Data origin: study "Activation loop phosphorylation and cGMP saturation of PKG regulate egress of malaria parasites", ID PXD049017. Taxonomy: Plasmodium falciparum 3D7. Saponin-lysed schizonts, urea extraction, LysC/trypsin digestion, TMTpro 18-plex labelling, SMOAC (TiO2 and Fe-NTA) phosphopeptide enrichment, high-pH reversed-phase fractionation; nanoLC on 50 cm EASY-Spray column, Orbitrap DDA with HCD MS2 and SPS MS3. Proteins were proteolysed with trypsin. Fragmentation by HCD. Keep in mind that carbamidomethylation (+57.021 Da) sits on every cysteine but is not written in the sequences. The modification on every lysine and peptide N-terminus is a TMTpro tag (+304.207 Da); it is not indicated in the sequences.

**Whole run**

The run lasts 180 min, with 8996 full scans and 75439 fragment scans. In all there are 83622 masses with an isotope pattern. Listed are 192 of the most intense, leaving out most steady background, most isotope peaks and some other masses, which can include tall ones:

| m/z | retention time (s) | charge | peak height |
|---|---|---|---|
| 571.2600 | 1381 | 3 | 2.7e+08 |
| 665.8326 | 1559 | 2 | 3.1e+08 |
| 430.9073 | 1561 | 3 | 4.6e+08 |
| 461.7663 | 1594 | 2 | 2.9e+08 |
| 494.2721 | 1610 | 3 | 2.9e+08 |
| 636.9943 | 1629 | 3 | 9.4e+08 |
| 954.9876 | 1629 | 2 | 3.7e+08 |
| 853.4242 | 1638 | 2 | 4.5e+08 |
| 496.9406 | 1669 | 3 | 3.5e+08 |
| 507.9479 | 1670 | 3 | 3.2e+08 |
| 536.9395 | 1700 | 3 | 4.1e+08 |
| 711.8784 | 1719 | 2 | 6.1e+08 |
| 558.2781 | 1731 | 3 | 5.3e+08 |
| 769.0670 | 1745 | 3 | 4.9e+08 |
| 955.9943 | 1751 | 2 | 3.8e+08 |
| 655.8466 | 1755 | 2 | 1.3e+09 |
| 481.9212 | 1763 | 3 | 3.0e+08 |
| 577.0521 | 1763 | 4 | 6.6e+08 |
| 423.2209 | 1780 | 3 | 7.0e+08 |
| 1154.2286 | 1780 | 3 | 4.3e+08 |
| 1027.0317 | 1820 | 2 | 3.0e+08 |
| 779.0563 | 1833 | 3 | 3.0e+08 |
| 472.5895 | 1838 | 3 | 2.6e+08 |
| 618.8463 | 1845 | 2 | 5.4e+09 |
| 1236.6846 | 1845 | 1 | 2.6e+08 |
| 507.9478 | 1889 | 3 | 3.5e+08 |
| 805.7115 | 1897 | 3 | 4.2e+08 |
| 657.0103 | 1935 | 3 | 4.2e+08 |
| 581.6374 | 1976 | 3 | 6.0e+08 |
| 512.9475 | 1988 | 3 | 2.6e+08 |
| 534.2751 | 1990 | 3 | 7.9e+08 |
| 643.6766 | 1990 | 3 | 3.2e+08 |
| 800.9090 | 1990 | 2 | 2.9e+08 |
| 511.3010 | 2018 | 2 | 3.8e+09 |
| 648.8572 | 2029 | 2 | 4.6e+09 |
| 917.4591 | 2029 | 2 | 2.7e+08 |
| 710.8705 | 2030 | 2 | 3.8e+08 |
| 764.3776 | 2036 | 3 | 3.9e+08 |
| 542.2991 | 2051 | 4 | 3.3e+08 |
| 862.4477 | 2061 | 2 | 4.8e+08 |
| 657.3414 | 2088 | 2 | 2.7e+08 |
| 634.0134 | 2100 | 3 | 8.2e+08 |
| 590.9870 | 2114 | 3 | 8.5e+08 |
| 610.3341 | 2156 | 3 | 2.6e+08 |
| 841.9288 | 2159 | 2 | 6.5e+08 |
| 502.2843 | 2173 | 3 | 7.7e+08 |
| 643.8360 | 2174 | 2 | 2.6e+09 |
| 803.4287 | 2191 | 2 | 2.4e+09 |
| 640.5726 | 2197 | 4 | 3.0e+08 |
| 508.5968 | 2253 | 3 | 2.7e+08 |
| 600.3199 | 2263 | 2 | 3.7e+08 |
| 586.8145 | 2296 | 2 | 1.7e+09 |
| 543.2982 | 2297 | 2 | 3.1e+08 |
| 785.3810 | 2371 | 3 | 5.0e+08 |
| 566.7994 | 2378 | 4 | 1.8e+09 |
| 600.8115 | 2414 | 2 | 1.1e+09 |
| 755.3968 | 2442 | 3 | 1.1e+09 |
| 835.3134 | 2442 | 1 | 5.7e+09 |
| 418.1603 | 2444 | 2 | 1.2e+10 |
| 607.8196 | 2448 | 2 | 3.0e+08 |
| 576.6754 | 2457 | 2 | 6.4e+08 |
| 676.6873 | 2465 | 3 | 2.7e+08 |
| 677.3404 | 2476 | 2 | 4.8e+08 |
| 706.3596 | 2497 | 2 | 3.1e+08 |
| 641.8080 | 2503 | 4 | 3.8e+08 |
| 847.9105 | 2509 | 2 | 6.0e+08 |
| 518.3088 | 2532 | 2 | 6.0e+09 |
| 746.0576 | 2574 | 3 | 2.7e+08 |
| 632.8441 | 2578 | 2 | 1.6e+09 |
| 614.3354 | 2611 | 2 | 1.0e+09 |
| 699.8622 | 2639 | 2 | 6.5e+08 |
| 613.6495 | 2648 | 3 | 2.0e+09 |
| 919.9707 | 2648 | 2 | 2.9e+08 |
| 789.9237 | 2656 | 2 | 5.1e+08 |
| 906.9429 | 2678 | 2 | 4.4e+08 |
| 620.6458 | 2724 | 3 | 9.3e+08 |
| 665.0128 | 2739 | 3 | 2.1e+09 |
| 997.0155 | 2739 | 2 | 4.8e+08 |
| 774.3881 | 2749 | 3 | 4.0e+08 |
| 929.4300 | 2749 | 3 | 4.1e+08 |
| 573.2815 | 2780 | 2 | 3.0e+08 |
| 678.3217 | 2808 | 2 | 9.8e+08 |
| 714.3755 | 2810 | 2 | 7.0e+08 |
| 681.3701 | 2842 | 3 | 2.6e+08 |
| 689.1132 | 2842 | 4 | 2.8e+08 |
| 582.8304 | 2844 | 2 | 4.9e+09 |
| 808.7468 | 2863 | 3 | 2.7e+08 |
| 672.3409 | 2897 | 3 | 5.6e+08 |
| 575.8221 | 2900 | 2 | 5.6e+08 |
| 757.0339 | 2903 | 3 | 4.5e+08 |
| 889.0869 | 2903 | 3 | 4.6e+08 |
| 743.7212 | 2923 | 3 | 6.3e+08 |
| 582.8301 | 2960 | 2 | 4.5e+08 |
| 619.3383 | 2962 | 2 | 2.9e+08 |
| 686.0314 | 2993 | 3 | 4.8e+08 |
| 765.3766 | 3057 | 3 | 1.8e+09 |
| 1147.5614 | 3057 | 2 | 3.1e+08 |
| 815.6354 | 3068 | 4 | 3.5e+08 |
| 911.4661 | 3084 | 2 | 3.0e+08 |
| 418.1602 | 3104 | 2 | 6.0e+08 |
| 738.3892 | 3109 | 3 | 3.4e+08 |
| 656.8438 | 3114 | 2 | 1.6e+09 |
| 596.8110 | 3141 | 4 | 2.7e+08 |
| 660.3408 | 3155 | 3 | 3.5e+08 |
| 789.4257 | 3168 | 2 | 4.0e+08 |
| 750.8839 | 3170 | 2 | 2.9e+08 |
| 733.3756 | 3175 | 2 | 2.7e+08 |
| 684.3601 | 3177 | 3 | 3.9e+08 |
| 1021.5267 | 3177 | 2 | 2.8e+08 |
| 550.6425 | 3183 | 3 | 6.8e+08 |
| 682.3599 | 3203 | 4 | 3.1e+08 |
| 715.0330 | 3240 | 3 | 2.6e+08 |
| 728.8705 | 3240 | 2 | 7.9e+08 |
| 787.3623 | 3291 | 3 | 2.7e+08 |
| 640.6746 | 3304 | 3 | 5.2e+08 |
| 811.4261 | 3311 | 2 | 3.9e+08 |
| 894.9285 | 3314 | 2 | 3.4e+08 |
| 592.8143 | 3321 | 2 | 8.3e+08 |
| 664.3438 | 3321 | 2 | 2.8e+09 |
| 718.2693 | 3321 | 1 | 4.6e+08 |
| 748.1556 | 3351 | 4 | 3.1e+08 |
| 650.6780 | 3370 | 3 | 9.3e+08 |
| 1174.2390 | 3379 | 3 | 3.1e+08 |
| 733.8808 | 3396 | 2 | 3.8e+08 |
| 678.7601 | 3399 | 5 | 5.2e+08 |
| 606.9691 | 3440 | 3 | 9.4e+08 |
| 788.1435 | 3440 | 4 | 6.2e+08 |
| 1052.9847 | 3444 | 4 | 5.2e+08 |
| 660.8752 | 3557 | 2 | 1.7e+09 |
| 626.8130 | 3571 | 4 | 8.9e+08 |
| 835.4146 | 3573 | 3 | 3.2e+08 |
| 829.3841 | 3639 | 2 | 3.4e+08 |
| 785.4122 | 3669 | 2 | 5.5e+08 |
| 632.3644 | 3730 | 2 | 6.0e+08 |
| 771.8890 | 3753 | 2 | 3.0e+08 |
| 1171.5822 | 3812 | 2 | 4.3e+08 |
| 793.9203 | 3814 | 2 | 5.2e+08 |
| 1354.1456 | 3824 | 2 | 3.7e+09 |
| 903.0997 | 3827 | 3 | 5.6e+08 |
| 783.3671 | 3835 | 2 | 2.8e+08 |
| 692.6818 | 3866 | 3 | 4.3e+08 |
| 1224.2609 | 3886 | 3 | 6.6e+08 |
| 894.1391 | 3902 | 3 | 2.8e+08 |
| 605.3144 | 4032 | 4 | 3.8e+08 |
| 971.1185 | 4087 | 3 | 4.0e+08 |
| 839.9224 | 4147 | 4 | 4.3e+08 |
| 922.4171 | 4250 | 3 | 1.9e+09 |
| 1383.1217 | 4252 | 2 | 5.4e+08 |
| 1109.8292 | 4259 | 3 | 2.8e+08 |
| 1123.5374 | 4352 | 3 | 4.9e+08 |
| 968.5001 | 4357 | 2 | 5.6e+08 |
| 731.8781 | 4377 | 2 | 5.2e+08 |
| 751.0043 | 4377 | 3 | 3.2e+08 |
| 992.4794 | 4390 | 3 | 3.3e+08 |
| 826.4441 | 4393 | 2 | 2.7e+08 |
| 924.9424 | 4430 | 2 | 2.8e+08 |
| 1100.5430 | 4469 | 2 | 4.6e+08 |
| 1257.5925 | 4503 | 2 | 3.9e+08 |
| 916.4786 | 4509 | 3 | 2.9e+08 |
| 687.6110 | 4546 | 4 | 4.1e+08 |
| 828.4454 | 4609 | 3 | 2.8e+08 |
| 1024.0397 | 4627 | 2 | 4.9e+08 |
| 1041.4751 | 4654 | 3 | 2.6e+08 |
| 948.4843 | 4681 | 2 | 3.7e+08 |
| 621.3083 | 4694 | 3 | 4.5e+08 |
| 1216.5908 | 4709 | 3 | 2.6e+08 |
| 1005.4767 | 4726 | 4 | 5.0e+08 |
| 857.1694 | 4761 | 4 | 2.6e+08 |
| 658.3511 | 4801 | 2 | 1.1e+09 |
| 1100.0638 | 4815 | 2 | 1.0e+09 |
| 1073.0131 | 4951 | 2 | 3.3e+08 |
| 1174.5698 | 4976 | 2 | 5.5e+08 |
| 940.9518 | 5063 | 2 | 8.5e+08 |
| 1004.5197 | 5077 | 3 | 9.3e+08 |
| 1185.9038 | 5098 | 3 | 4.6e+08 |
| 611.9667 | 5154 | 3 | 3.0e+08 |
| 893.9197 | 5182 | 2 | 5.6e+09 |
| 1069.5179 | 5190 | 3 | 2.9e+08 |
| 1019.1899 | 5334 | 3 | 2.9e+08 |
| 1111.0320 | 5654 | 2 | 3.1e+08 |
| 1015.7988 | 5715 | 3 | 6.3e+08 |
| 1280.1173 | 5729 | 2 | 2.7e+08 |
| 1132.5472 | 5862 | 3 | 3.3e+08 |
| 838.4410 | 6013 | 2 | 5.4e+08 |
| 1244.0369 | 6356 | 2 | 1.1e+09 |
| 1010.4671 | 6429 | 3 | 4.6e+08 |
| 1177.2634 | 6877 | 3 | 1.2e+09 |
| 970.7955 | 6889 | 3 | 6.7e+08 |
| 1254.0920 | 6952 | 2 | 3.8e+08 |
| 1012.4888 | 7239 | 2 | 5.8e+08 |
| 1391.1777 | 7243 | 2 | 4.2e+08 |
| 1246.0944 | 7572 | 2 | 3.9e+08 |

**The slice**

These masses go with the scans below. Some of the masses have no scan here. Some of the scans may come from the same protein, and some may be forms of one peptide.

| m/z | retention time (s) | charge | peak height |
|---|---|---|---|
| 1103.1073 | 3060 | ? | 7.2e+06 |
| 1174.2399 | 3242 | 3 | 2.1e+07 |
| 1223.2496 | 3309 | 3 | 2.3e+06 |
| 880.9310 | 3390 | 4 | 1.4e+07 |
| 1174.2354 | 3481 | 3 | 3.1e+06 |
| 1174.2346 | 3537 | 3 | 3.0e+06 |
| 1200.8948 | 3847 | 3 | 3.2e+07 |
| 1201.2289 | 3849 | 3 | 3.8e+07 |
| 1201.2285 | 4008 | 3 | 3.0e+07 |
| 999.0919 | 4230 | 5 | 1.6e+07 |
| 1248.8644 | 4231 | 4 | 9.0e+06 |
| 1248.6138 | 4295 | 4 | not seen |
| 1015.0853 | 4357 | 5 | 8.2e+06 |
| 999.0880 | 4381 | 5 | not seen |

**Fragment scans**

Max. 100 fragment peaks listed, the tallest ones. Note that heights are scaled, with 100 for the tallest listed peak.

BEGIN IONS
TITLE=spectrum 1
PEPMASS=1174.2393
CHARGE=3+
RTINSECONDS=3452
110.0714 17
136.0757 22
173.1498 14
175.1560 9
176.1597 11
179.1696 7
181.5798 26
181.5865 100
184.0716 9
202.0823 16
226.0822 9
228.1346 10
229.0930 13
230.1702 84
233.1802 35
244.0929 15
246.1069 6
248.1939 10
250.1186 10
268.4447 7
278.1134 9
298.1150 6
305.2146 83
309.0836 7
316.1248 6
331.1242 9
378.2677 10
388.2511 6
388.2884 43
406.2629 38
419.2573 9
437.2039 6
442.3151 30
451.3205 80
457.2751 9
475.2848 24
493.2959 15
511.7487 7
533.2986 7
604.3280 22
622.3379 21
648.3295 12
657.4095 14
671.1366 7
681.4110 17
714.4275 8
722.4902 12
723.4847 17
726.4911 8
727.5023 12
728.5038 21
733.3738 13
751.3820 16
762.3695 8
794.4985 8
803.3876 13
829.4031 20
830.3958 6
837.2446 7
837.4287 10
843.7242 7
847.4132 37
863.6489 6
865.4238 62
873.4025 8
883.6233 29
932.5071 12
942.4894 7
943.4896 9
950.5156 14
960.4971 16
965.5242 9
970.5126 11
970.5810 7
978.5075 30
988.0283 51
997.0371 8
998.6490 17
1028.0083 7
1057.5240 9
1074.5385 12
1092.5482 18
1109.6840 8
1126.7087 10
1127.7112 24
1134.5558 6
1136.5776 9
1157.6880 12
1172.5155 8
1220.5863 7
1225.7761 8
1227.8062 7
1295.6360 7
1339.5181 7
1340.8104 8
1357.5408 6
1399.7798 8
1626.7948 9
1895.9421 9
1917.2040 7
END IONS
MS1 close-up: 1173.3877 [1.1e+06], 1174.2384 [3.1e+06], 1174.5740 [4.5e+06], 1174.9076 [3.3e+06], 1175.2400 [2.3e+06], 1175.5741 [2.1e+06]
Putative IDs: {"TSEENINYNS(ph)NNSNENSVQDKK": "about even", "TSEENINYNSNNSNENS(ph)VQDKK": "less likely", "TSEENINYNSNNS(ph)NENSVQDKK": "less likely"}
The peaks do not settle the modification site.
Annotated peaks for the leading candidate:
451.32: y1
883.62: y2
442.32: y2++
998.65: y3
1126.71: y4
1225.78: y5
406.26: b1
493.30: b2
622.34: b3
751.38: b4
865.42: b5
978.51: b6
1092.55: b7
1109.68: y4-NH3
475.28: b2-H2O
604.33: b3-H2O
733.37: b4-H2O
847.41: b5-H2O
960.50: b6-H2O
1074.54: b7-H2O
378.27: a1
837.43: a5
950.52: a6
298.12: int(NNS-H2O)
316.12: int(NNS)
331.12: int(SNE)
136.08: immonium Y
305.21: cleaved tag

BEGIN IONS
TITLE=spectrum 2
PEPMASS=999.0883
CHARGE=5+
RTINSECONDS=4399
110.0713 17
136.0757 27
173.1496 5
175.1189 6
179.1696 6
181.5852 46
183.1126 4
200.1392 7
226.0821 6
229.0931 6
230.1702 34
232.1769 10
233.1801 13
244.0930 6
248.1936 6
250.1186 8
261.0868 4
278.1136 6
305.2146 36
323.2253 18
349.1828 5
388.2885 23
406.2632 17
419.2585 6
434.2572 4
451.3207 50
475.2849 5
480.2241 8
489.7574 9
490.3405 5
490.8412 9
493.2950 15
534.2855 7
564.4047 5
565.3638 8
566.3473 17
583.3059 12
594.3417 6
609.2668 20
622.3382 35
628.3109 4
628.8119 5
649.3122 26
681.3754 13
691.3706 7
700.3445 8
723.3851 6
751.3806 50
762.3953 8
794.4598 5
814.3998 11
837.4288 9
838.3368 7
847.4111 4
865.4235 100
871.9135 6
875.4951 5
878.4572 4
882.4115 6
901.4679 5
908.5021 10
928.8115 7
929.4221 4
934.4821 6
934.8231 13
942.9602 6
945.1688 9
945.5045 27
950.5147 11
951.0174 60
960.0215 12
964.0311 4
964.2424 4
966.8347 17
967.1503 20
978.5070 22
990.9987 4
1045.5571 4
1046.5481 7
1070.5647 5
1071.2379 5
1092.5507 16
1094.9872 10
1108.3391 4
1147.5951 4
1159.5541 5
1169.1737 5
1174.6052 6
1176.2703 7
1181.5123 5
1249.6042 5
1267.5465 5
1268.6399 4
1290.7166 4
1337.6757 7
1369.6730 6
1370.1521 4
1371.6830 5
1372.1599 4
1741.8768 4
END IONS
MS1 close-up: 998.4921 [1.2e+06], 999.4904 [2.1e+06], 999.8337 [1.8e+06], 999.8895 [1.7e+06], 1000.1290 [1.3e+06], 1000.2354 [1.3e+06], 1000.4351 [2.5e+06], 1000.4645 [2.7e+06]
Putative IDs: {"TSEENINYNS(ph)NNSNENSVQDKKSVEEHNIDDK": "less likely", "TSEENINYNSNNS(ph)NENSVQDKKSVEEHNIDDK": "less likely", "TSEENINYNSNNSNENS(ph)VQDKKSVEEHNIDDK": "less likely", "TSEENINYNSNNSNENSVQDKKS(ph)VEEHNIDDK": "less likely"}
The peaks do not settle the modification site.
Annotated peaks for the leading candidate:
451.32: y1
566.35: y2
681.38: y3
794.46: y4
908.50: y5
1045.56: y6
1174.61: y7
406.26: b1
493.30: b2
622.34: b3
751.38: b4
865.42: b5
978.51: b6
1092.55: b7
1169.17: y12-NH3++
1290.72: y14-NH3++
475.28: b2-H2O
847.41: b5-H2O
594.34: a3
723.39: a4
837.43: a5
950.51: a6
480.22: int(HNID)
110.07: immonium H
136.08: immonium Y
305.21: cleaved tag

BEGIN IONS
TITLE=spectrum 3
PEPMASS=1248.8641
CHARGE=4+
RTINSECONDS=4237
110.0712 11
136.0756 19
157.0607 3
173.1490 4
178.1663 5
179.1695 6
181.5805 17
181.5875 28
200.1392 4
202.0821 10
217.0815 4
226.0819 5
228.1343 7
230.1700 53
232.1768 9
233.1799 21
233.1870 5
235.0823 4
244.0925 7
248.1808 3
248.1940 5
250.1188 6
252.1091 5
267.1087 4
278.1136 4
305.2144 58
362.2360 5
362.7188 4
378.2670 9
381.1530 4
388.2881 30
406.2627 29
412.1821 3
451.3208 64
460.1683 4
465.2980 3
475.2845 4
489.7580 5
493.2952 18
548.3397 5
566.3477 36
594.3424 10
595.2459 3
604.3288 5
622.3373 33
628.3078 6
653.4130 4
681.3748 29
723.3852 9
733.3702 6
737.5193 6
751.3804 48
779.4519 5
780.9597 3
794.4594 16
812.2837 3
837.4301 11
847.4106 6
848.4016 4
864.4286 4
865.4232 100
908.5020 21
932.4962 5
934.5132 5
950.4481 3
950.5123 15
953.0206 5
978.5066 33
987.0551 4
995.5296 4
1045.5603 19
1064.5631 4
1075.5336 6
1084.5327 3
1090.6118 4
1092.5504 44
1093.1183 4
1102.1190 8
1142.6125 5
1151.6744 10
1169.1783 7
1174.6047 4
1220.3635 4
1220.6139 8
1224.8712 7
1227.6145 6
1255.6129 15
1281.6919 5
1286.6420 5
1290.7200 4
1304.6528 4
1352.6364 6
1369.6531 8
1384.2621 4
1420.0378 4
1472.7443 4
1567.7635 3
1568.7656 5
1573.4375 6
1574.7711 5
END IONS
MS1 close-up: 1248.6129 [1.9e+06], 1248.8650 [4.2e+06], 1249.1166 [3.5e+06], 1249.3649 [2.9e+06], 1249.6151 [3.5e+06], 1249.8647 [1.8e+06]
Putative IDs: {"TSEENINYNS(ph)NNSNENSVQDKKSVEEHNIDDK as its M+1 isotope": "less likely", "TSEENINYNSNNS(ph)NENSVQDKKSVEEHNIDDK as its M+1 isotope": "less likely", "TSEENINYNSNNSNENS(ph)VQDKKSVEEHNIDDK as its M+1 isotope": "less likely", "TSEENINYNSNNSNENSVQDKKS(ph)VEEHNIDDK as its M+1 isotope": "less likely"}
The peaks do not settle the modification site.
Annotated peaks for the leading candidate:
451.32: y1
566.35: y2
681.37: y3
794.46: y4
908.50: y5
1045.56: y6
1174.60: y7
406.26: b1
493.30: b2
622.34: b3
751.38: b4
865.42: b5
978.51: b6
1092.55: b7
1255.61: b8
1369.65: b9
548.34: y2-H2O
953.02: y11-NH3++
1290.72: y14-NH3++
475.28: b2-H2O
604.33: b3-H2O
733.37: b4-H2O
847.41: b5-H2O
848.40: b5-NH3
1075.53: b7-NH3
1352.64: b9-NH3
378.27: a1
465.30: a2
594.34: a3
723.39: a4
837.43: a5
950.51: a6
1064.56: a7
1227.61: a8
200.14: int(NI-CO)
202.08: int(NS)
217.08: int(SE)
226.08: int(EN-H2O)
228.13: int(NI)
244.09: int(EN)
250.12: int(NY-CO)
252.11: int(HN)
267.11: int(EH)
278.11: int(NY)
381.15: int(EHN)
460.17: int(SEEN)
110.07: immonium H
136.08: immonium Y
305.21: cleaved tag

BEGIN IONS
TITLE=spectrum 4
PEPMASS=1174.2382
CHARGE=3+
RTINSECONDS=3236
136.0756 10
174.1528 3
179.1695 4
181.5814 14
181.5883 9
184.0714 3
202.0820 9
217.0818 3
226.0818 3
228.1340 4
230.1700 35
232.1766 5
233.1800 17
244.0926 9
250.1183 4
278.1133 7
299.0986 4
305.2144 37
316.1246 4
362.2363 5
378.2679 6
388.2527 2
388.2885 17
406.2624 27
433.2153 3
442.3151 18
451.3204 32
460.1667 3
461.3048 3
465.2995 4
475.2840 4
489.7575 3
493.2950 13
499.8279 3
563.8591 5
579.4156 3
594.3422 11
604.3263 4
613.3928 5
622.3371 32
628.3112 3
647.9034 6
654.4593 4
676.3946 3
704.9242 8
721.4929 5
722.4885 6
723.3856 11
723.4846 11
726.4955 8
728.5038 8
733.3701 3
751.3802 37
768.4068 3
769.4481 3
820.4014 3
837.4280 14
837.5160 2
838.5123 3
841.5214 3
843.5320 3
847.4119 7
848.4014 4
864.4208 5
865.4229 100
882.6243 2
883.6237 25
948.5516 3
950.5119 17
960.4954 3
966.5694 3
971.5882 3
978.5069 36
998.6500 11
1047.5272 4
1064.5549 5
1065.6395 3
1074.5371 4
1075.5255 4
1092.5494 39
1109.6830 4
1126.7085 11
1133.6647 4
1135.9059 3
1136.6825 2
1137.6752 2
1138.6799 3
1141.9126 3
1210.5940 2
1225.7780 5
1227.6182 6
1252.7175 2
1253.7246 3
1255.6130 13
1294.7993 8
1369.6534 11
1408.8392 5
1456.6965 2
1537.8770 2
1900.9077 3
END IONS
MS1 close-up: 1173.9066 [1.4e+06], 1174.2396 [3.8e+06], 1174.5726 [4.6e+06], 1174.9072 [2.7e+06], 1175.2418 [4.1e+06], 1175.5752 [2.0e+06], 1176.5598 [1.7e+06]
Putative IDs: {"TSEENINYNSNNSNENS(ph)VQDKK": "almost certain"}
Annotated peaks:
451.32: y1
883.62: y2
442.32: y2++
998.65: y3
499.83: y3++
1126.71: y4
563.86: y4++
1225.78: y5
613.39: y5++
406.26: b1
493.30: b2
622.34: b3
751.38: b4
865.42: b5
978.51: b6
1092.55: b7
1255.61: b8
1369.65: b9
1456.70: b10
1109.68: y4-NH3
1294.80: y6-H3PO4
647.90: y6-H3PO4++
1408.84: y7-H3PO4
704.92: y7-H3PO4++
1537.88: y8-H3PO4
769.45: y8-H3PO4++
475.28: b2-H2O
604.33: b3-H2O
733.37: b4-H2O
847.41: b5-H2O
848.40: b5-NH3
960.50: b6-H2O
1074.54: b7-H2O
1075.53: b7-NH3
378.27: a1
465.30: a2
594.34: a3
723.39: a4
837.43: a5
950.51: a6
1064.55: a7
1227.62: a8
184.07: int(NS-H2O)
202.08: int(NS)
217.08: int(SE)
226.08: int(EN-H2O)
228.13: int(NI)
244.09: int(EN)
250.12: int(NY-CO)
278.11: int(NY)
316.12: int(NSN)
460.17: int(SEEN)
676.39: int(QDK)
136.08: immonium Y
305.21: cleaved tag

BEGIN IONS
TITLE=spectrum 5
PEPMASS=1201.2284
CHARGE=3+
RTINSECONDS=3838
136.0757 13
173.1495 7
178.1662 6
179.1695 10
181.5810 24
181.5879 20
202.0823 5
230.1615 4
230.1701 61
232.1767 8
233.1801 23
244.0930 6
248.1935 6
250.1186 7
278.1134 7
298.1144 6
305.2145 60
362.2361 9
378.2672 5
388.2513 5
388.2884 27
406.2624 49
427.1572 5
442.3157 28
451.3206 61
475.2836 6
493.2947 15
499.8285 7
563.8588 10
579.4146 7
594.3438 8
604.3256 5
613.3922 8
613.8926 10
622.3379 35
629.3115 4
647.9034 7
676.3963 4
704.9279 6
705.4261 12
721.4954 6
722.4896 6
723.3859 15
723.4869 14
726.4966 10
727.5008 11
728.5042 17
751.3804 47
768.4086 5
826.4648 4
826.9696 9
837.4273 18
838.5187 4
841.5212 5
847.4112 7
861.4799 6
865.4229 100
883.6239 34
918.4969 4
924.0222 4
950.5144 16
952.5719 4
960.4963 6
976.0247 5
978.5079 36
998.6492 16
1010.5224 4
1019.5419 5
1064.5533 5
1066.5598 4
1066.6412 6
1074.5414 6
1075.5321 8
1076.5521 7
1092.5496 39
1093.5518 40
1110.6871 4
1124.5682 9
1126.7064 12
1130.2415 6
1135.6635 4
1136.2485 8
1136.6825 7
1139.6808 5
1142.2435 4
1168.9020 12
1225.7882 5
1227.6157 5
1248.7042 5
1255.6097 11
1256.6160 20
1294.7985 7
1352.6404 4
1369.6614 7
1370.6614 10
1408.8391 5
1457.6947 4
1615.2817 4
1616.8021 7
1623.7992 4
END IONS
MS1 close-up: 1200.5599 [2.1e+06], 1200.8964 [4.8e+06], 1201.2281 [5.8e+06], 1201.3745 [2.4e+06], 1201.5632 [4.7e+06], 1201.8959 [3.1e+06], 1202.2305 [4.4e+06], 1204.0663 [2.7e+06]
Putative IDs: {"TSEENINYNSNNS(ph)NENS(ph)VQDKK as its M+1 isotope": "about even", "TSEENINYNS(ph)NNSNENS(ph)VQDKK as its M+1 isotope": "about even"}
The peaks do not settle the modification site.
Annotated peaks for the leading candidate:
451.32: y1
883.62: y2
442.32: y2++
998.65: y3
499.83: y3++
1126.71: y4
563.86: y4++
1225.79: y5
613.39: y5++
406.26: b1
493.29: b2
622.34: b3
751.38: b4
865.42: b5
978.51: b6
1092.55: b7
1255.61: b8
1369.66: b9
1294.80: y6-H3PO4
647.90: y6-H3PO4++
1408.84: y7-H3PO4
704.93: y7-H3PO4++
826.46: y9-H3PO4++
475.28: b2-H2O
604.33: b3-H2O
847.41: b5-H2O
960.50: b6-H2O
1074.54: b7-H2O
1075.53: b7-NH3
1352.64: b9-NH3
378.27: a1
594.34: a3
723.39: a4
837.43: a5
950.51: a6
1064.55: a7
1227.62: a8
202.08: int(NS)
244.09: int(EN)
250.12: int(NY-CO)
278.11: int(NY)
676.40: int(QDK)
136.08: immonium Y
305.21: cleaved tag
613.89: y5++ iso1
705.43: y7-H3PO4++ iso1
826.97: y9-H3PO4++ iso1
1093.55: b7 iso1
1256.62: b8 iso1
1370.66: b9 iso1

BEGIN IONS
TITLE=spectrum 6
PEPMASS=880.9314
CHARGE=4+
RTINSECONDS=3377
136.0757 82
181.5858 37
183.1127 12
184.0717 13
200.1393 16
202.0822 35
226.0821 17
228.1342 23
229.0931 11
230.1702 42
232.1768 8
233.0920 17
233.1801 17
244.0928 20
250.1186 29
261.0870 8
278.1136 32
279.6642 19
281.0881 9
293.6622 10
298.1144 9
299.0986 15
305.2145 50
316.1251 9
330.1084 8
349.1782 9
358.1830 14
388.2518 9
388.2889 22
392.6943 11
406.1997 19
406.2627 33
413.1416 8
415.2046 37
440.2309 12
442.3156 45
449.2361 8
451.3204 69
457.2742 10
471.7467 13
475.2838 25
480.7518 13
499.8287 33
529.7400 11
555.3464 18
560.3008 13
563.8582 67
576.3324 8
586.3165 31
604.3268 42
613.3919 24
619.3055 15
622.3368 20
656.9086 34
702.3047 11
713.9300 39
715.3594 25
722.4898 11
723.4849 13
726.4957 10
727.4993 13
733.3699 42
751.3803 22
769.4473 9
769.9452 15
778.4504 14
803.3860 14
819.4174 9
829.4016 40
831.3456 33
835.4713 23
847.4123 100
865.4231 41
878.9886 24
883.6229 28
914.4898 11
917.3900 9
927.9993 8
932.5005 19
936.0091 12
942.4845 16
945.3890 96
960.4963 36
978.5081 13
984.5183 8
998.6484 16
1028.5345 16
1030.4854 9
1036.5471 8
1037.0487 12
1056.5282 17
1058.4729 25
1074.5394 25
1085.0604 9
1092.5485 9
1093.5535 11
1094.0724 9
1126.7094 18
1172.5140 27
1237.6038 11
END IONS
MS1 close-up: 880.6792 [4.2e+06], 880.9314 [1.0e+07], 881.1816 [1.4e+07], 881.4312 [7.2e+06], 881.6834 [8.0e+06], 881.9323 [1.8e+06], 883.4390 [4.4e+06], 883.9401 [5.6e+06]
Same neutral mass as scan 4, in a different charge state, but 2 min later. A modification may sit on another residue here, which would move the fragments between the two sites. Shared peaks include scan 4's y1, y2, y2++, y3, y3++, y4, y4++ and y5++.
Putative IDs: {"TS(ph)EENINYNSNNSNENSVQDKK": "highly likely", "T(ph)SEENINYNSNNSNENSVQDKK": "less likely"}
The peaks do not settle the modification site.
Annotated peaks for the leading candidate:
451.32: y1
883.62: y2
442.32: y2++
998.65: y3
499.83: y3++
1126.71: y4
563.86: y4++
613.39: y5++
656.91: y6++
713.93: y7++
778.45: y8++
835.47: y9++
878.99: y10++
936.01: y11++
1036.55: y13++
406.26: b1
702.30: b3
831.35: b4
945.39: b5
1058.47: b6
1172.51: b7
555.35: y4-NH3++
769.45: y8-H2O++
984.52: y12-NH3++
1085.06: y14-NH3++
475.28: b2-H3PO4
604.33: b3-H3PO4
733.37: b4-H3PO4
847.41: b5-H3PO4
960.50: b6-H3PO4
1074.54: b7-H3PO4
1237.60: b8-H3PO4
917.39: a5
1030.49: a6
184.07: int(NS-H2O)
200.14: int(NI-CO)
202.08: int(NS)
226.08: int(EN-H2O)
228.13: int(NI)
229.09: int(NN)
244.09: int(EN)
250.12: int(NY-CO)
278.11: int(NY)
298.11: int(NSN-H2O)
316.13: int(NSN)
136.08: immonium Y
305.21: cleaved tag
769.95: y8-H2O++ iso1
1037.05: y13++ iso1

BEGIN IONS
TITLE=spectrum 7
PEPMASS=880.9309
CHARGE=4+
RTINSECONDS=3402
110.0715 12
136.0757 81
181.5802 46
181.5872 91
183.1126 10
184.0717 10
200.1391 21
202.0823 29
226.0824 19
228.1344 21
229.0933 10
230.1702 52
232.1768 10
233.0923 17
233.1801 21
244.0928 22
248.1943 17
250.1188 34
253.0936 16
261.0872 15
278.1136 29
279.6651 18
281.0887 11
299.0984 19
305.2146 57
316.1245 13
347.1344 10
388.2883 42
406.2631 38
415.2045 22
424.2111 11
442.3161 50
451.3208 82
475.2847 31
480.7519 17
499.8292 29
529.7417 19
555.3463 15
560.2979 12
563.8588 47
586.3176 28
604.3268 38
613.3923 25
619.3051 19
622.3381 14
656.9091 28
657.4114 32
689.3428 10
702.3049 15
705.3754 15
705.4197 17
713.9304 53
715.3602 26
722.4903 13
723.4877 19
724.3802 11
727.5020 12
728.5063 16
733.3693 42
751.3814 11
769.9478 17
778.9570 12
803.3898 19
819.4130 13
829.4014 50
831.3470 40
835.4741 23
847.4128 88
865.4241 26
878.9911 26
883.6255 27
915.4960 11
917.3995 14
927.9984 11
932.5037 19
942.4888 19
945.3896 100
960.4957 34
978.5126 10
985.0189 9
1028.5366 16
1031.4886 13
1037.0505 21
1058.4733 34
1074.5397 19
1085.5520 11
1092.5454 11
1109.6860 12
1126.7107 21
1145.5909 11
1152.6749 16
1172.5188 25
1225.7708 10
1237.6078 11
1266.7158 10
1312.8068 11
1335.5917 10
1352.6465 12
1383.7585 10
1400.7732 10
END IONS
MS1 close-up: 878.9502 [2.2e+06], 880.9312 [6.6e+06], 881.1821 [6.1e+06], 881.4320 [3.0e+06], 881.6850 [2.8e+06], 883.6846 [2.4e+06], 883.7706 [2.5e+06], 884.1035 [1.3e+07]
Same neutral mass as scan 4, at another charge, but 3 min later. A modification may sit on another residue here, which would move the fragments between the two sites. Shared peaks include that scan's y1, y2, y2++, y3++, y4, y4++, y5 and y5++.
Putative IDs: {"TS(ph)EENINYNSNNSNENSVQDKK": "highly likely"}
Annotated peaks:
451.32: y1
883.63: y2
442.32: y2++
499.83: y3++
1126.71: y4
563.86: y4++
1225.77: y5
613.39: y5++
1312.81: y6
656.91: y6++
713.93: y7++
835.47: y9++
878.99: y10++
406.26: b1
702.30: b3
831.35: b4
945.39: b5
1058.47: b6
1172.52: b7
1335.59: b8
1109.69: y4-NH3
555.35: y4-NH3++
705.42: y7-NH3++
475.28: b2-H3PO4
604.33: b3-H3PO4
733.37: b4-H3PO4
847.41: b5-H3PO4
960.50: b6-H3PO4
1074.54: b7-H3PO4
1237.61: b8-H3PO4
917.40: a5
184.07: int(NS-H2O)
200.14: int(NI-CO)
202.08: int(NS)
226.08: int(EN-H2O)
228.13: int(NI)
229.09: int(NN)
244.09: int(EN)
250.12: int(NY-CO)
278.11: int(NY)
316.12: int(NSN)
136.08: immonium Y
305.21: cleaved tag
657.41: y6++ iso1

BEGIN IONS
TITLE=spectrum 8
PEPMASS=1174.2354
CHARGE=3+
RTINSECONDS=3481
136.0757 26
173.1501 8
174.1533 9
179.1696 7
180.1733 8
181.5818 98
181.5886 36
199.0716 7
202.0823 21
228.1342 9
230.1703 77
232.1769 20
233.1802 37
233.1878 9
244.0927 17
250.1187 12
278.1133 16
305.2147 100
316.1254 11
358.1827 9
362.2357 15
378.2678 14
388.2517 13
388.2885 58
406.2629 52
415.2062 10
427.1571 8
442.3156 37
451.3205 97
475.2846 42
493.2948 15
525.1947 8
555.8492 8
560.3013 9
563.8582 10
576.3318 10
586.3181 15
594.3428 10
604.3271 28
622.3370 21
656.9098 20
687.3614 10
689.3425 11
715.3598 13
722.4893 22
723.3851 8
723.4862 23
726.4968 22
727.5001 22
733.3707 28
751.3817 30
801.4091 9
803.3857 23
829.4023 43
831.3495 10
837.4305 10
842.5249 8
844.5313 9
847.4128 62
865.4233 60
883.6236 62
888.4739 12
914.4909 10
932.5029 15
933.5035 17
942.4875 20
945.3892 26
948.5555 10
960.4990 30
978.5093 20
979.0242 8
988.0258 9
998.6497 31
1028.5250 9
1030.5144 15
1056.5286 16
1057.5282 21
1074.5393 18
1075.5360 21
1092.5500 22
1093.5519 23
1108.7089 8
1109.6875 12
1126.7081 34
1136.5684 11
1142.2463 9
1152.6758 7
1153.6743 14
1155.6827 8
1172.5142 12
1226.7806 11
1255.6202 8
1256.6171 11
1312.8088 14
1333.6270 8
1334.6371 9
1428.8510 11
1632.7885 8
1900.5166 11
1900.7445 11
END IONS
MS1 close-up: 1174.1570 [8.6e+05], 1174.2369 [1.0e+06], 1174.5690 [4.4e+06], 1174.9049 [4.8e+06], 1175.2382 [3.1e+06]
The same precursor as scan 4, but 4 min later. A modification may sit on another residue here, which would move the fragments between the two sites. The peaks in common include that scan's b7, b8, y1, y2, y2++, y3, y4 and y4++.
Putative IDs: {"TSEENINYNS(ph)NNSNENSVQDKK": "about even", "TSEENINYNSNNS(ph)NENSVQDKK": "about even"}
The peaks do not settle the modification site.
Annotated peaks for the leading candidate:
451.32: y1
883.62: y2
442.32: y2++
998.65: y3
1126.71: y4
563.86: y4++
1312.81: y6
656.91: y6++
406.26: b1
493.29: b2
622.34: b3
751.38: b4
865.42: b5
978.51: b6
1092.55: b7
1255.62: b8
1108.71: y4-H2O
1109.69: y4-NH3
475.28: b2-H2O
604.33: b3-H2O
733.37: b4-H2O
847.41: b5-H2O
960.50: b6-H2O
1074.54: b7-H2O
378.27: a1
594.34: a3
723.39: a4
837.43: a5
316.13: int(NNS)
136.08: immonium Y
305.21: cleaved tag
1075.54: b7-H2O iso1
1093.55: b7 iso1
1256.62: b8 iso1

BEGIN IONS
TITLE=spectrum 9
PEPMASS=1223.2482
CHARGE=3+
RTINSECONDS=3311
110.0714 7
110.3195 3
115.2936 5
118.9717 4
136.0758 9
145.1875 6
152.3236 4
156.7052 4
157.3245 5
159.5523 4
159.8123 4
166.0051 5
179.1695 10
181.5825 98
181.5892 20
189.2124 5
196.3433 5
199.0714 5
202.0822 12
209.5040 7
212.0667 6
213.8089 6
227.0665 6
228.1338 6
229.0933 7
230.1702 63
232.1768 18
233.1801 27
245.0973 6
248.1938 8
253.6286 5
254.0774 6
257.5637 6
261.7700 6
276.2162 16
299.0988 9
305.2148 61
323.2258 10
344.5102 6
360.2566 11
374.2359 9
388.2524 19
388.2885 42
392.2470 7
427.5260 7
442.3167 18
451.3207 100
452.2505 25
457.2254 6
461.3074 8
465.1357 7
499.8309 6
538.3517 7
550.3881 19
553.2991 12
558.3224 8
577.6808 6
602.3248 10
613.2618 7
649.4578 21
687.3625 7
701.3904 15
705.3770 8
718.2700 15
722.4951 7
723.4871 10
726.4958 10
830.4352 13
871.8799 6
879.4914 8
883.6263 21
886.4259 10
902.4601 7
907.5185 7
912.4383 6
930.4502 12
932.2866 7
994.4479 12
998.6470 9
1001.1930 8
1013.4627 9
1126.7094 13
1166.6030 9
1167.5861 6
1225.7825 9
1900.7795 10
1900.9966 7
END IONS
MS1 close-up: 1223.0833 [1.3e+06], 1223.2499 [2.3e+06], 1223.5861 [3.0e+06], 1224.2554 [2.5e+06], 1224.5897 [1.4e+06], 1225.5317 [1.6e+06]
Against scan 6, this peptide measures about 147.03 Da heavier. Shared peaks include that scan's y1, y2, y2++, y3, y3++ and y4. Moved by the same mass: that scan's b1 to 553.30 (b2 here).
Putative IDs: {"M(ox)TS(ph)EENINYNSNNSNENSVQDKK": "highly likely"}
Annotated peaks:
451.32: y1
883.63: y2
442.32: y2++
998.65: y3
499.83: y3++
1126.71: y4
1225.78: y5
452.25: b1
553.30: b2
1166.60: y15-NH3++
994.45: b6-H3PO4
136.08: immonium Y
305.21: cleaved tag

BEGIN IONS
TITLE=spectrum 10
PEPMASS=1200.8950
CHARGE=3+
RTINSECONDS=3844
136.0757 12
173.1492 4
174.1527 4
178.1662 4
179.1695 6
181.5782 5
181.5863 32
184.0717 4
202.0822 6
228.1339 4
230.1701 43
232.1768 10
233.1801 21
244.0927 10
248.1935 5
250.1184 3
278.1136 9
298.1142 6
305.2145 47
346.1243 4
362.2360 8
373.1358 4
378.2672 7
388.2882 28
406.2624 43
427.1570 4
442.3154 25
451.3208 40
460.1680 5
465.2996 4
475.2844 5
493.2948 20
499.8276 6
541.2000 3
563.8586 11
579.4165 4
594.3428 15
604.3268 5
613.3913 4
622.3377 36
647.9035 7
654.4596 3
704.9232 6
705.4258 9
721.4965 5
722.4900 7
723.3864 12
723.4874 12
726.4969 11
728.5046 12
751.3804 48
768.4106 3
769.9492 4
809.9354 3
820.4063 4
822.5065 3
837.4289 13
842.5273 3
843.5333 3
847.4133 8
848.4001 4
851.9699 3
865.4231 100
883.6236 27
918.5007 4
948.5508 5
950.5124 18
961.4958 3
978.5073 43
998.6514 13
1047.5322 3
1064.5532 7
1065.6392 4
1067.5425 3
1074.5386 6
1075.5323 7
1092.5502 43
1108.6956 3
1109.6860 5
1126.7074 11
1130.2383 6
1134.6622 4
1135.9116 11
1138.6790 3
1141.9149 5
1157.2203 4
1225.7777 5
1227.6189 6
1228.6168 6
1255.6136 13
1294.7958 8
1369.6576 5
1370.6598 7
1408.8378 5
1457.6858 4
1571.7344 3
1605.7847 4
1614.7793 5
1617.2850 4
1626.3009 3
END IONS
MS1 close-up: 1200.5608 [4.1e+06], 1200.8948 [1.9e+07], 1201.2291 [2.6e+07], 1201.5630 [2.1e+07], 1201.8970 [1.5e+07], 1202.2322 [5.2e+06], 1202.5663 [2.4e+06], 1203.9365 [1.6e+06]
Compared with scan 6, the neutral mass is about 79.97 Da heavier. The peaks in common include scan 6's y1, y2, y2++, y3, y3++, y4, y4++ and y5++.
Putative IDs: {"TSEENINYNSNNS(ph)NENS(ph)VQDKK": "about even", "TSEENINYNS(ph)NNSNENS(ph)VQDKK": "about even"}
The peaks do not settle the modification site.
Annotated peaks for the leading candidate:
451.32: y1
883.62: y2
442.32: y2++
998.65: y3
499.83: y3++
1126.71: y4
563.86: y4++
1225.78: y5
613.39: y5++
406.26: b1
493.29: b2
622.34: b3
751.38: b4
865.42: b5
978.51: b6
1092.55: b7
1255.61: b8
1369.66: b9
1108.70: y4-H2O
1109.69: y4-NH3
1294.80: y6-H3PO4
647.90: y6-H3PO4++
1408.84: y7-H3PO4
704.92: y7-H3PO4++
475.28: b2-H2O
604.33: b3-H2O
847.41: b5-H2O
848.40: b5-NH3
1074.54: b7-H2O
1075.53: b7-NH3
378.27: a1
465.30: a2
594.34: a3
723.39: a4
837.43: a5
950.51: a6
1064.55: a7
1227.62: a8
184.07: int(NS-H2O)
202.08: int(NS)
228.13: int(NI)
244.09: int(EN)
250.12: int(NY-CO)
278.11: int(NY)
346.12: int(SEE)
373.14: int(EEN)
460.17: int(SEEN)
136.08: immonium Y
305.21: cleaved tag
705.43: y7-H3PO4++ iso1
1228.62: a8 iso1
1370.66: b9 iso1

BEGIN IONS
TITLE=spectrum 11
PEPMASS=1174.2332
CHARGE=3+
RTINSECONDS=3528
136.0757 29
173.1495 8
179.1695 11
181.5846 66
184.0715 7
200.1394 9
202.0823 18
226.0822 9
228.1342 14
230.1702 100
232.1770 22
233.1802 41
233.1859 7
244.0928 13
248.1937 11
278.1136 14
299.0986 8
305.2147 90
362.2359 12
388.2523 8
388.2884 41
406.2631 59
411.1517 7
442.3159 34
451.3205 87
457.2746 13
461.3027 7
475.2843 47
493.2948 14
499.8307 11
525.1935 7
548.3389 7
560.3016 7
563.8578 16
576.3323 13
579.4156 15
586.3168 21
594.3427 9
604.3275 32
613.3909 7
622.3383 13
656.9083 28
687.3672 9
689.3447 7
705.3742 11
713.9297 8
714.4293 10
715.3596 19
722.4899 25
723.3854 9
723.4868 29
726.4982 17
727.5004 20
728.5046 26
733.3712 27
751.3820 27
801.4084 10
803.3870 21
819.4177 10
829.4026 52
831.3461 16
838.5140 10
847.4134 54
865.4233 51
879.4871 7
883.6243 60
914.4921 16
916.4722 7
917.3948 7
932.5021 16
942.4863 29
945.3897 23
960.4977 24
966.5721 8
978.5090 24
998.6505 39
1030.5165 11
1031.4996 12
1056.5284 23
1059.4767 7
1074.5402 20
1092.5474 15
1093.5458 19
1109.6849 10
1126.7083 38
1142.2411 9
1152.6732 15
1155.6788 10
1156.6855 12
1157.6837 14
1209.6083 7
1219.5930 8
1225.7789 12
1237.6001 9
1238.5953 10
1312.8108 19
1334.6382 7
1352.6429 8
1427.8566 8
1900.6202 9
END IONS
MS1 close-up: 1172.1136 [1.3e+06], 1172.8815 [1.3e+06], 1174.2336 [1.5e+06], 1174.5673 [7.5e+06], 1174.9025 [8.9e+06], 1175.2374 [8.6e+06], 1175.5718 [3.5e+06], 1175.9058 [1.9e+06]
Same precursor as scan 4, but 5 min later. A modification may sit on another residue here, which would move the fragments between the two sites. Recurring here: scan 4's y2, y2++, y3, y3++, y4, y4++, y5 and y5++.
Putative IDs: {"TSEENINYNS(ph)NNSNENSVQDKK": "more likely than not", "TSEENINYNSNNS(ph)NENSVQDKK": "less likely"}
The peaks do not settle the modification site.
Annotated peaks for the leading candidate:
451.32: y1
883.62: y2
442.32: y2++
998.65: y3
499.83: y3++
1126.71: y4
563.86: y4++
1225.78: y5
613.39: y5++
1312.81: y6
656.91: y6++
713.93: y7++
406.26: b1
493.29: b2
622.34: b3
751.38: b4
865.42: b5
978.51: b6
1092.55: b7
1109.68: y4-NH3
475.28: b2-H2O
604.33: b3-H2O
733.37: b4-H2O
847.41: b5-H2O
960.50: b6-H2O
1074.54: b7-H2O
1237.60: b8-H2O
1238.60: b8-NH3
1352.64: b9-NH3
594.34: a3
723.39: a4
184.07: int(NS-H2O)
200.14: int(NI-CO)
202.08: int(NS)
226.08: int(EN-H2O)
228.13: int(NI)
244.09: int(EN)
278.11: int(NY)
548.34: int(DK)
136.08: immonium Y
305.21: cleaved tag
714.43: y7++ iso1
1093.55: b7 iso1

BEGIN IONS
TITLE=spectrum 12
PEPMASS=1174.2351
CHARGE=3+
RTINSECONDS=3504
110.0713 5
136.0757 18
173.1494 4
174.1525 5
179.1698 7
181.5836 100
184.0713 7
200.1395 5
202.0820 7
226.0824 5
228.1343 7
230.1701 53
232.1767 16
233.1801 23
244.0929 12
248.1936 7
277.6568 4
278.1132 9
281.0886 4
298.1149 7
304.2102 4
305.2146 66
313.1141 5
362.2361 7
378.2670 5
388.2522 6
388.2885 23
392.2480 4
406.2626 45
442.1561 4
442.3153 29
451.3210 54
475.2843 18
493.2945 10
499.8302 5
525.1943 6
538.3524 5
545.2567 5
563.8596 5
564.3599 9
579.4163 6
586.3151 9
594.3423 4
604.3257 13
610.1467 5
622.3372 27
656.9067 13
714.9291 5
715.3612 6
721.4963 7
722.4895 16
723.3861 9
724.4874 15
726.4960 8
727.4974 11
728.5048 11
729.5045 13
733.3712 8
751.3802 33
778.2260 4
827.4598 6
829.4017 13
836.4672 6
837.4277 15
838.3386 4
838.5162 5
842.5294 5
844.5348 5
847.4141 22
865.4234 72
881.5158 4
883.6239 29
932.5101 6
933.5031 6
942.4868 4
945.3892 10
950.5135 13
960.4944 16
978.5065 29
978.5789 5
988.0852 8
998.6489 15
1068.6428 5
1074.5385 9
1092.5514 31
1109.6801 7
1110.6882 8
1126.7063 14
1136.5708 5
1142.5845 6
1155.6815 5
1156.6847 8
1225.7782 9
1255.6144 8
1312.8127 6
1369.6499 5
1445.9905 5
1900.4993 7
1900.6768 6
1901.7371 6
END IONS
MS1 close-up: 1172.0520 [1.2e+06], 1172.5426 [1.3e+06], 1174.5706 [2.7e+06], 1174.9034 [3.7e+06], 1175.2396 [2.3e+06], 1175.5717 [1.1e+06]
Putative IDs: {"TSEENINYNS(ph)NNSNENSVQDKK": "about even", "TSEENINYNSNNS(ph)NENSVQDKK": "about even"}
The peaks do not settle the modification site.
Annotated peaks for the leading candidate:
451.32: y1
883.62: y2
442.32: y2++
998.65: y3
499.83: y3++
1126.71: y4
563.86: y4++
1225.78: y5
1312.81: y6
656.91: y6++
406.26: b1
493.29: b2
622.34: b3
751.38: b4
865.42: b5
978.51: b6
1092.55: b7
1255.61: b8
1369.65: b9
1109.68: y4-NH3
475.28: b2-H2O
604.33: b3-H2O
733.37: b4-H2O
847.41: b5-H2O
960.49: b6-H2O
1074.54: b7-H2O
378.27: a1
594.34: a3
723.39: a4
837.43: a5
950.51: a6
184.07: int(NS-H2O)
200.14: int(NI-CO)
202.08: int(NS)
226.08: int(EN-H2O)
228.13: int(NI)
244.09: int(EN)
278.11: int(NY)
136.08: immonium Y
305.21: cleaved tag
1110.69: y4-NH3 iso1

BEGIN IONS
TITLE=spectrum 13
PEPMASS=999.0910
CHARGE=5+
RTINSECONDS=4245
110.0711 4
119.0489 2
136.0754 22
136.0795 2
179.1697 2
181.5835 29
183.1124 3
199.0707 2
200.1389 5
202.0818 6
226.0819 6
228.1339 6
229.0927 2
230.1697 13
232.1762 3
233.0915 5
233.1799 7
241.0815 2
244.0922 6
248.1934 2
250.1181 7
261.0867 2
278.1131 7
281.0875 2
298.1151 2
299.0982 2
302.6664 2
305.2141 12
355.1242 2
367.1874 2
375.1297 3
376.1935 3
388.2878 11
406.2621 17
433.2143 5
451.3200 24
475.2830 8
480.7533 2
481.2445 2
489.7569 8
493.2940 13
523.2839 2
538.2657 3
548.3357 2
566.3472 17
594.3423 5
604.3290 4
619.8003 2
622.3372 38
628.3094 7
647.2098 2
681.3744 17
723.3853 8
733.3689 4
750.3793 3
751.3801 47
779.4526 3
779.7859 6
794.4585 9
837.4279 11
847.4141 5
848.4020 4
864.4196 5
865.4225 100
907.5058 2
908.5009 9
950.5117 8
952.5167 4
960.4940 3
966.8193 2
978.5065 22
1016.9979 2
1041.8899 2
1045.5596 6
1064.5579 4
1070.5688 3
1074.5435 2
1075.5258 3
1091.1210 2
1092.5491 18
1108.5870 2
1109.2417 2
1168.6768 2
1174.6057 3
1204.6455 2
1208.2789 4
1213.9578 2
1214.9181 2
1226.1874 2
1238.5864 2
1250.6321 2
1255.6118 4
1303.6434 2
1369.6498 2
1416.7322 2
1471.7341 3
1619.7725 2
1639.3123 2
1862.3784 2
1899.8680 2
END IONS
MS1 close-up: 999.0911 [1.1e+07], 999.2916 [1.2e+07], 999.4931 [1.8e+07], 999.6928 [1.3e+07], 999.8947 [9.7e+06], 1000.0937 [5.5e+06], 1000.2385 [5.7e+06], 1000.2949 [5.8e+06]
Compared with scan 4, the neutral mass is about 1470.73 Da heavier. Shared peaks include scan 4's b3, b4, b5, b6, b7, b8, b9 and y1.
Putative IDs: {"TSEENINYNSNNSNENSVQDKKS(ph)VEEHNIDDK": "highly likely"}
Annotated peaks:
451.32: y1
566.35: y2
681.37: y3
794.46: y4
908.50: y5
1045.56: y6
523.28: y6++
1174.61: y7
1303.64: y8
406.26: b1
493.29: b2
622.34: b3
751.38: b4
865.42: b5
978.51: b6
1092.55: b7
1255.61: b8
1369.65: b9
548.34: y2-H2O
1471.73: y10-H3PO4
952.52: y11-H3PO4++
1168.68: y12-H3PO4++
1226.19: y13-H3PO4++
475.28: b2-H2O
604.33: b3-H2O
733.37: b4-H2O
847.41: b5-H2O
848.40: b5-NH3
960.49: b6-H2O
1074.54: b7-H2O
1075.53: b7-NH3
1238.59: b8-NH3
594.34: a3
723.39: a4
837.43: a5
950.51: a6
1064.56: a7
200.14: int(NI-CO)
202.08: int(NS)
226.08: int(EN-H2O)
228.13: int(NI)
229.09: int(NN)
244.09: int(EN)
250.12: int(NY-CO)
278.11: int(NY)
110.07: immonium H
136.08: immonium Y
305.21: cleaved tag

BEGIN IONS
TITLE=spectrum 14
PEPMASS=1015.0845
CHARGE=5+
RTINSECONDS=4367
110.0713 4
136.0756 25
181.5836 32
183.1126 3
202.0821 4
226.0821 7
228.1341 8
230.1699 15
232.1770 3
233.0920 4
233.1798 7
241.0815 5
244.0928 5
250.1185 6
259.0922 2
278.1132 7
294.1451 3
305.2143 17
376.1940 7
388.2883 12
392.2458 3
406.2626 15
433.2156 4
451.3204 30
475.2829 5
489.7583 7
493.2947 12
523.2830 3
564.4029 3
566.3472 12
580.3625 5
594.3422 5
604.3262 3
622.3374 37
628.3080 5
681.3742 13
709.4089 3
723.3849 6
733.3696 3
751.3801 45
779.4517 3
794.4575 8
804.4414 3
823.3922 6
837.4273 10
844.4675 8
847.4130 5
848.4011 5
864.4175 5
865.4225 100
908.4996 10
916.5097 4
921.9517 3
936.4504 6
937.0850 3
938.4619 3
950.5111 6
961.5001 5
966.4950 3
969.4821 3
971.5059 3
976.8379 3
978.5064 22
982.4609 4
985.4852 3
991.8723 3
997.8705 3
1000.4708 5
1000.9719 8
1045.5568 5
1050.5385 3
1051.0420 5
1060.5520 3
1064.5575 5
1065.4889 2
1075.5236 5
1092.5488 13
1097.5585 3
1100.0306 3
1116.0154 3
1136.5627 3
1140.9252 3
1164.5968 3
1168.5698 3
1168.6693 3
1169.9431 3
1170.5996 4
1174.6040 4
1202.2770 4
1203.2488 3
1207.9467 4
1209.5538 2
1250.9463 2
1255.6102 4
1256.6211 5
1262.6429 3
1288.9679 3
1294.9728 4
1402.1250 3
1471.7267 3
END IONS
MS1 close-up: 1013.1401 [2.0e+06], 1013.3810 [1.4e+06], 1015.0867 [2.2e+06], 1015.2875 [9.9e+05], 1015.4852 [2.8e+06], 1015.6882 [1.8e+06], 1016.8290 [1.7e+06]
Putative IDs: {"TSEENINYNS(ph)NNSNENSVQDKKS(ph)VEEHNIDDK": "less likely", "TSEENINYNSNNS(ph)NENSVQDKKS(ph)VEEHNIDDK": "less likely", "TSEENINYNSNNSNENS(ph)VQDKKS(ph)VEEHNIDDK": "less likely"}
The peaks do not settle the modification site.
Annotated peaks for the leading candidate:
451.32: y1
566.35: y2
681.37: y3
794.46: y4
908.50: y5
1045.56: y6
523.28: y6++
1174.60: y7
406.26: b1
493.29: b2
622.34: b3
751.38: b4
865.42: b5
978.51: b6
1092.55: b7
1255.61: b8
1471.73: y10-H3PO4
1168.67: y12-H3PO4++
475.28: b2-H2O
604.33: b3-H2O
733.37: b4-H2O
847.41: b5-H2O
848.40: b5-NH3
1075.52: b7-NH3
594.34: a3
723.38: a4
837.43: a5
950.51: a6
1064.56: a7
202.08: int(NS)
226.08: int(EN-H2O)
228.13: int(NI)
241.08: int(EE-H2O)
244.09: int(EN)
250.12: int(NY-CO)
259.09: int(EE)
278.11: int(NY)
110.07: immonium H
136.08: immonium Y
305.21: cleaved tag
1256.62: b8 iso1

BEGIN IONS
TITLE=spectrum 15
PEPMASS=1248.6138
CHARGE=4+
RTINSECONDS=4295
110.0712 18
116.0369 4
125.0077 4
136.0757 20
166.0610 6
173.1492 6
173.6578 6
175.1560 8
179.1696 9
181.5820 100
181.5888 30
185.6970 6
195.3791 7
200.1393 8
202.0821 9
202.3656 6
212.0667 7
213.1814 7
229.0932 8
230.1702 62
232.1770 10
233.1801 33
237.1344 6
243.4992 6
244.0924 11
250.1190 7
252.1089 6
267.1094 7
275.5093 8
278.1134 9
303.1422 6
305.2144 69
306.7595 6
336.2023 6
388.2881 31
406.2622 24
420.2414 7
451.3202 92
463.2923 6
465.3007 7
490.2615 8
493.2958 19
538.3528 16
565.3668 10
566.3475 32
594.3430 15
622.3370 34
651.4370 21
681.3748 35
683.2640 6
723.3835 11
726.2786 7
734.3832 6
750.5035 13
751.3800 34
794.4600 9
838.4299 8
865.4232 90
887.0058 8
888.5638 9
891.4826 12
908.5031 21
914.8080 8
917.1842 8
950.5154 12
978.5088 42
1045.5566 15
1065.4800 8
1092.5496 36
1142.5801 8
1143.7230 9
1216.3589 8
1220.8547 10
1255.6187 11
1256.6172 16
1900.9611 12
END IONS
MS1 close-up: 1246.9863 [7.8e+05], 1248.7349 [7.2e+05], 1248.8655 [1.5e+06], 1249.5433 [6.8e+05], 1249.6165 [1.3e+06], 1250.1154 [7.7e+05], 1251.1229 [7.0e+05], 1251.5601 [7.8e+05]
Putative IDs: {"TSEENINYNS(ph)NNSNENSVQDKKSVEEHNIDDK": "less likely", "TSEENINYNSNNS(ph)NENSVQDKKSVEEHNIDDK": "less likely", "TSEENINYNSNNSNENS(ph)VQDKKSVEEHNIDDK": "less likely", "TSEENINYNSNNSNENSVQDKKS(ph)VEEHNIDDK": "less likely"}
The peaks do not settle the modification site.
Annotated peaks for the leading candidate:
451.32: y1
566.35: y2
681.37: y3
794.46: y4
908.50: y5
1045.56: y6
406.26: b1
493.30: b2
622.34: b3
751.38: b4
865.42: b5
978.51: b6
1092.55: b7
1255.62: b8
891.48: y5-NH3
465.30: a2
594.34: a3
723.38: a4
950.52: a6
202.08: int(NS)
229.09: int(NN)
244.09: int(EN)
250.12: int(NY-CO)
252.11: int(HN)
267.11: int(EH)
278.11: int(NY)
110.07: immonium H
136.08: immonium Y
305.21: cleaved tag
1256.62: b8 iso1

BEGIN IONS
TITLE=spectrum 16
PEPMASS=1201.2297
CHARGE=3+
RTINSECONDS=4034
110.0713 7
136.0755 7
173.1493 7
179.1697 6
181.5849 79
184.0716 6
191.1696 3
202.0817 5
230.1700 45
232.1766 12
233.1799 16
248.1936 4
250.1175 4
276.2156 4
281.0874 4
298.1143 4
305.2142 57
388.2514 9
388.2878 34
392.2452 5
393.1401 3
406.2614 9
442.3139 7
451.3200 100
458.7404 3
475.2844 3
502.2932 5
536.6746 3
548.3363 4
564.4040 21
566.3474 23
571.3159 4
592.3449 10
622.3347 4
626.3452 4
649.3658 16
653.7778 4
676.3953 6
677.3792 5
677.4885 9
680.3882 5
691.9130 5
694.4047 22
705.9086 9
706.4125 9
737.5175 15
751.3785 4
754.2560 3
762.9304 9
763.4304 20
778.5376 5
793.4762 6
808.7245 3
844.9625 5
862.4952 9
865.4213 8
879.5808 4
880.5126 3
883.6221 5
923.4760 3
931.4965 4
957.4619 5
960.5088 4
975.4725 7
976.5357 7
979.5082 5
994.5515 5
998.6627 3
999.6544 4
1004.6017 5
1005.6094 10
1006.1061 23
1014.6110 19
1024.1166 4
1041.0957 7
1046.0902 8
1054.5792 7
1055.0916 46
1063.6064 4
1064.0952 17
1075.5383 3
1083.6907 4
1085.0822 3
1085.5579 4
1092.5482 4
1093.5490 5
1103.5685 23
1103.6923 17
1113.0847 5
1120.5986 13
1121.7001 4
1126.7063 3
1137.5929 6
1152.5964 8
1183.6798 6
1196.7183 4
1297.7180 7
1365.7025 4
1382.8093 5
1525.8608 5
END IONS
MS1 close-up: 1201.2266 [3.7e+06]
Putative IDs: {"TSEENINYNS(ph)NNS(ph)NENSVQDKK as its M+1 isotope": "less likely", "TSEENINY(ph)NSNNSNENS(ph)VQDKK as its M+1 isotope": "less likely", "TSEENINYNS(ph)NNSNENS(ph)VQDKK as its M+1 isotope": "less likely", "TSEENINYNSNNS(ph)NENS(ph)VQDKK as its M+1 isotope": "less likely"}
The peaks do not settle the modification site.
Annotated peaks for the leading candidate:
451.32: y1
883.62: y2
442.31: y2++
1126.71: y4
406.26: b1
622.33: b3
751.38: b4
865.42: b5
1092.55: b7
475.28: b2-H2O
136.08: immonium Y
305.21: cleaved tag
1093.55: b7 iso1

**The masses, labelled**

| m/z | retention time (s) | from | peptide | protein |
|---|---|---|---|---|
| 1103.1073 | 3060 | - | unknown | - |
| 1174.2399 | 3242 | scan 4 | TSEENINYNSNNSNENS(ph)VQDKK | RNA-binding protein musashi, putative (Q8I2Y5) |
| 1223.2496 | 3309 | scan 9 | M(ox)TS(ph)EENINYNSNNSNENSVQDKK | RNA-binding protein musashi, putative (Q8I2Y5) |
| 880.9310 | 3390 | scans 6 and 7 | TS(ph)EENINYNSNNSNENSVQDKK | RNA-binding protein musashi, putative (Q8I2Y5) |
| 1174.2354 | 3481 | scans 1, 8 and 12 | TSEENINYNS(ph)NNSNENSVQDKK (site uncertain) | RNA-binding protein musashi, putative (Q8I2Y5) |
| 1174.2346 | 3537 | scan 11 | TSEENINYNS(ph)NNSNENSVQDKK (site uncertain) | RNA-binding protein musashi, putative (Q8I2Y5) |
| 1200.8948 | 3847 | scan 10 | TSEENINYNSNNS(ph)NENS(ph)VQDKK (site uncertain) | RNA-binding protein musashi, putative (Q8I2Y5) |
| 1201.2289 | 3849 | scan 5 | TSEENINYNSNNS(ph)NENS(ph)VQDKK as its M+1 isotope (site uncertain) | RNA-binding protein musashi, putative (Q8I2Y5) |
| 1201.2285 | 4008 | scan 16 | TSEENINYNS(ph)NNS(ph)NENSVQDKK as its M+1 isotope (only a guess) | RNA-binding protein musashi, putative (Q8I2Y5), if the peptide is right |
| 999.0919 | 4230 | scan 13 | TSEENINYNSNNSNENSVQDKKS(ph)VEEHNIDDK | RNA-binding protein musashi, putative (Q8I2Y5) |
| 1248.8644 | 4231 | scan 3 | TSEENINYNS(ph)NNSNENSVQDKKSVEEHNIDDK as its M+1 isotope (site uncertain) | RNA-binding protein musashi, putative (Q8I2Y5) |
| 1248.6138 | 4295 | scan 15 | TSEENINYNS(ph)NNSNENSVQDKKSVEEHNIDDK (site uncertain) | RNA-binding protein musashi, putative (Q8I2Y5) |
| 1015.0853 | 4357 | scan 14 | TSEENINYNS(ph)NNSNENSVQDKKS(ph)VEEHNIDDK (site uncertain) | RNA-binding protein musashi, putative (Q8I2Y5) |
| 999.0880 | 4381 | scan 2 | TSEENINYNS(ph)NNSNENSVQDKKSVEEHNIDDK (site uncertain) | RNA-binding protein musashi, putative (Q8I2Y5) |

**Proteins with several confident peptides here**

- Scans 1, 2, 3, 4, 5, 6, 7, 8, 9, 10, 11, 12, 13, 14 and 15: 3 peptides of RNA-binding protein musashi, putative (PF3D7_0916700, Q8I2Y5). These scans cover residues 1-33 of its 388 residues. Scan 16 may belong here too.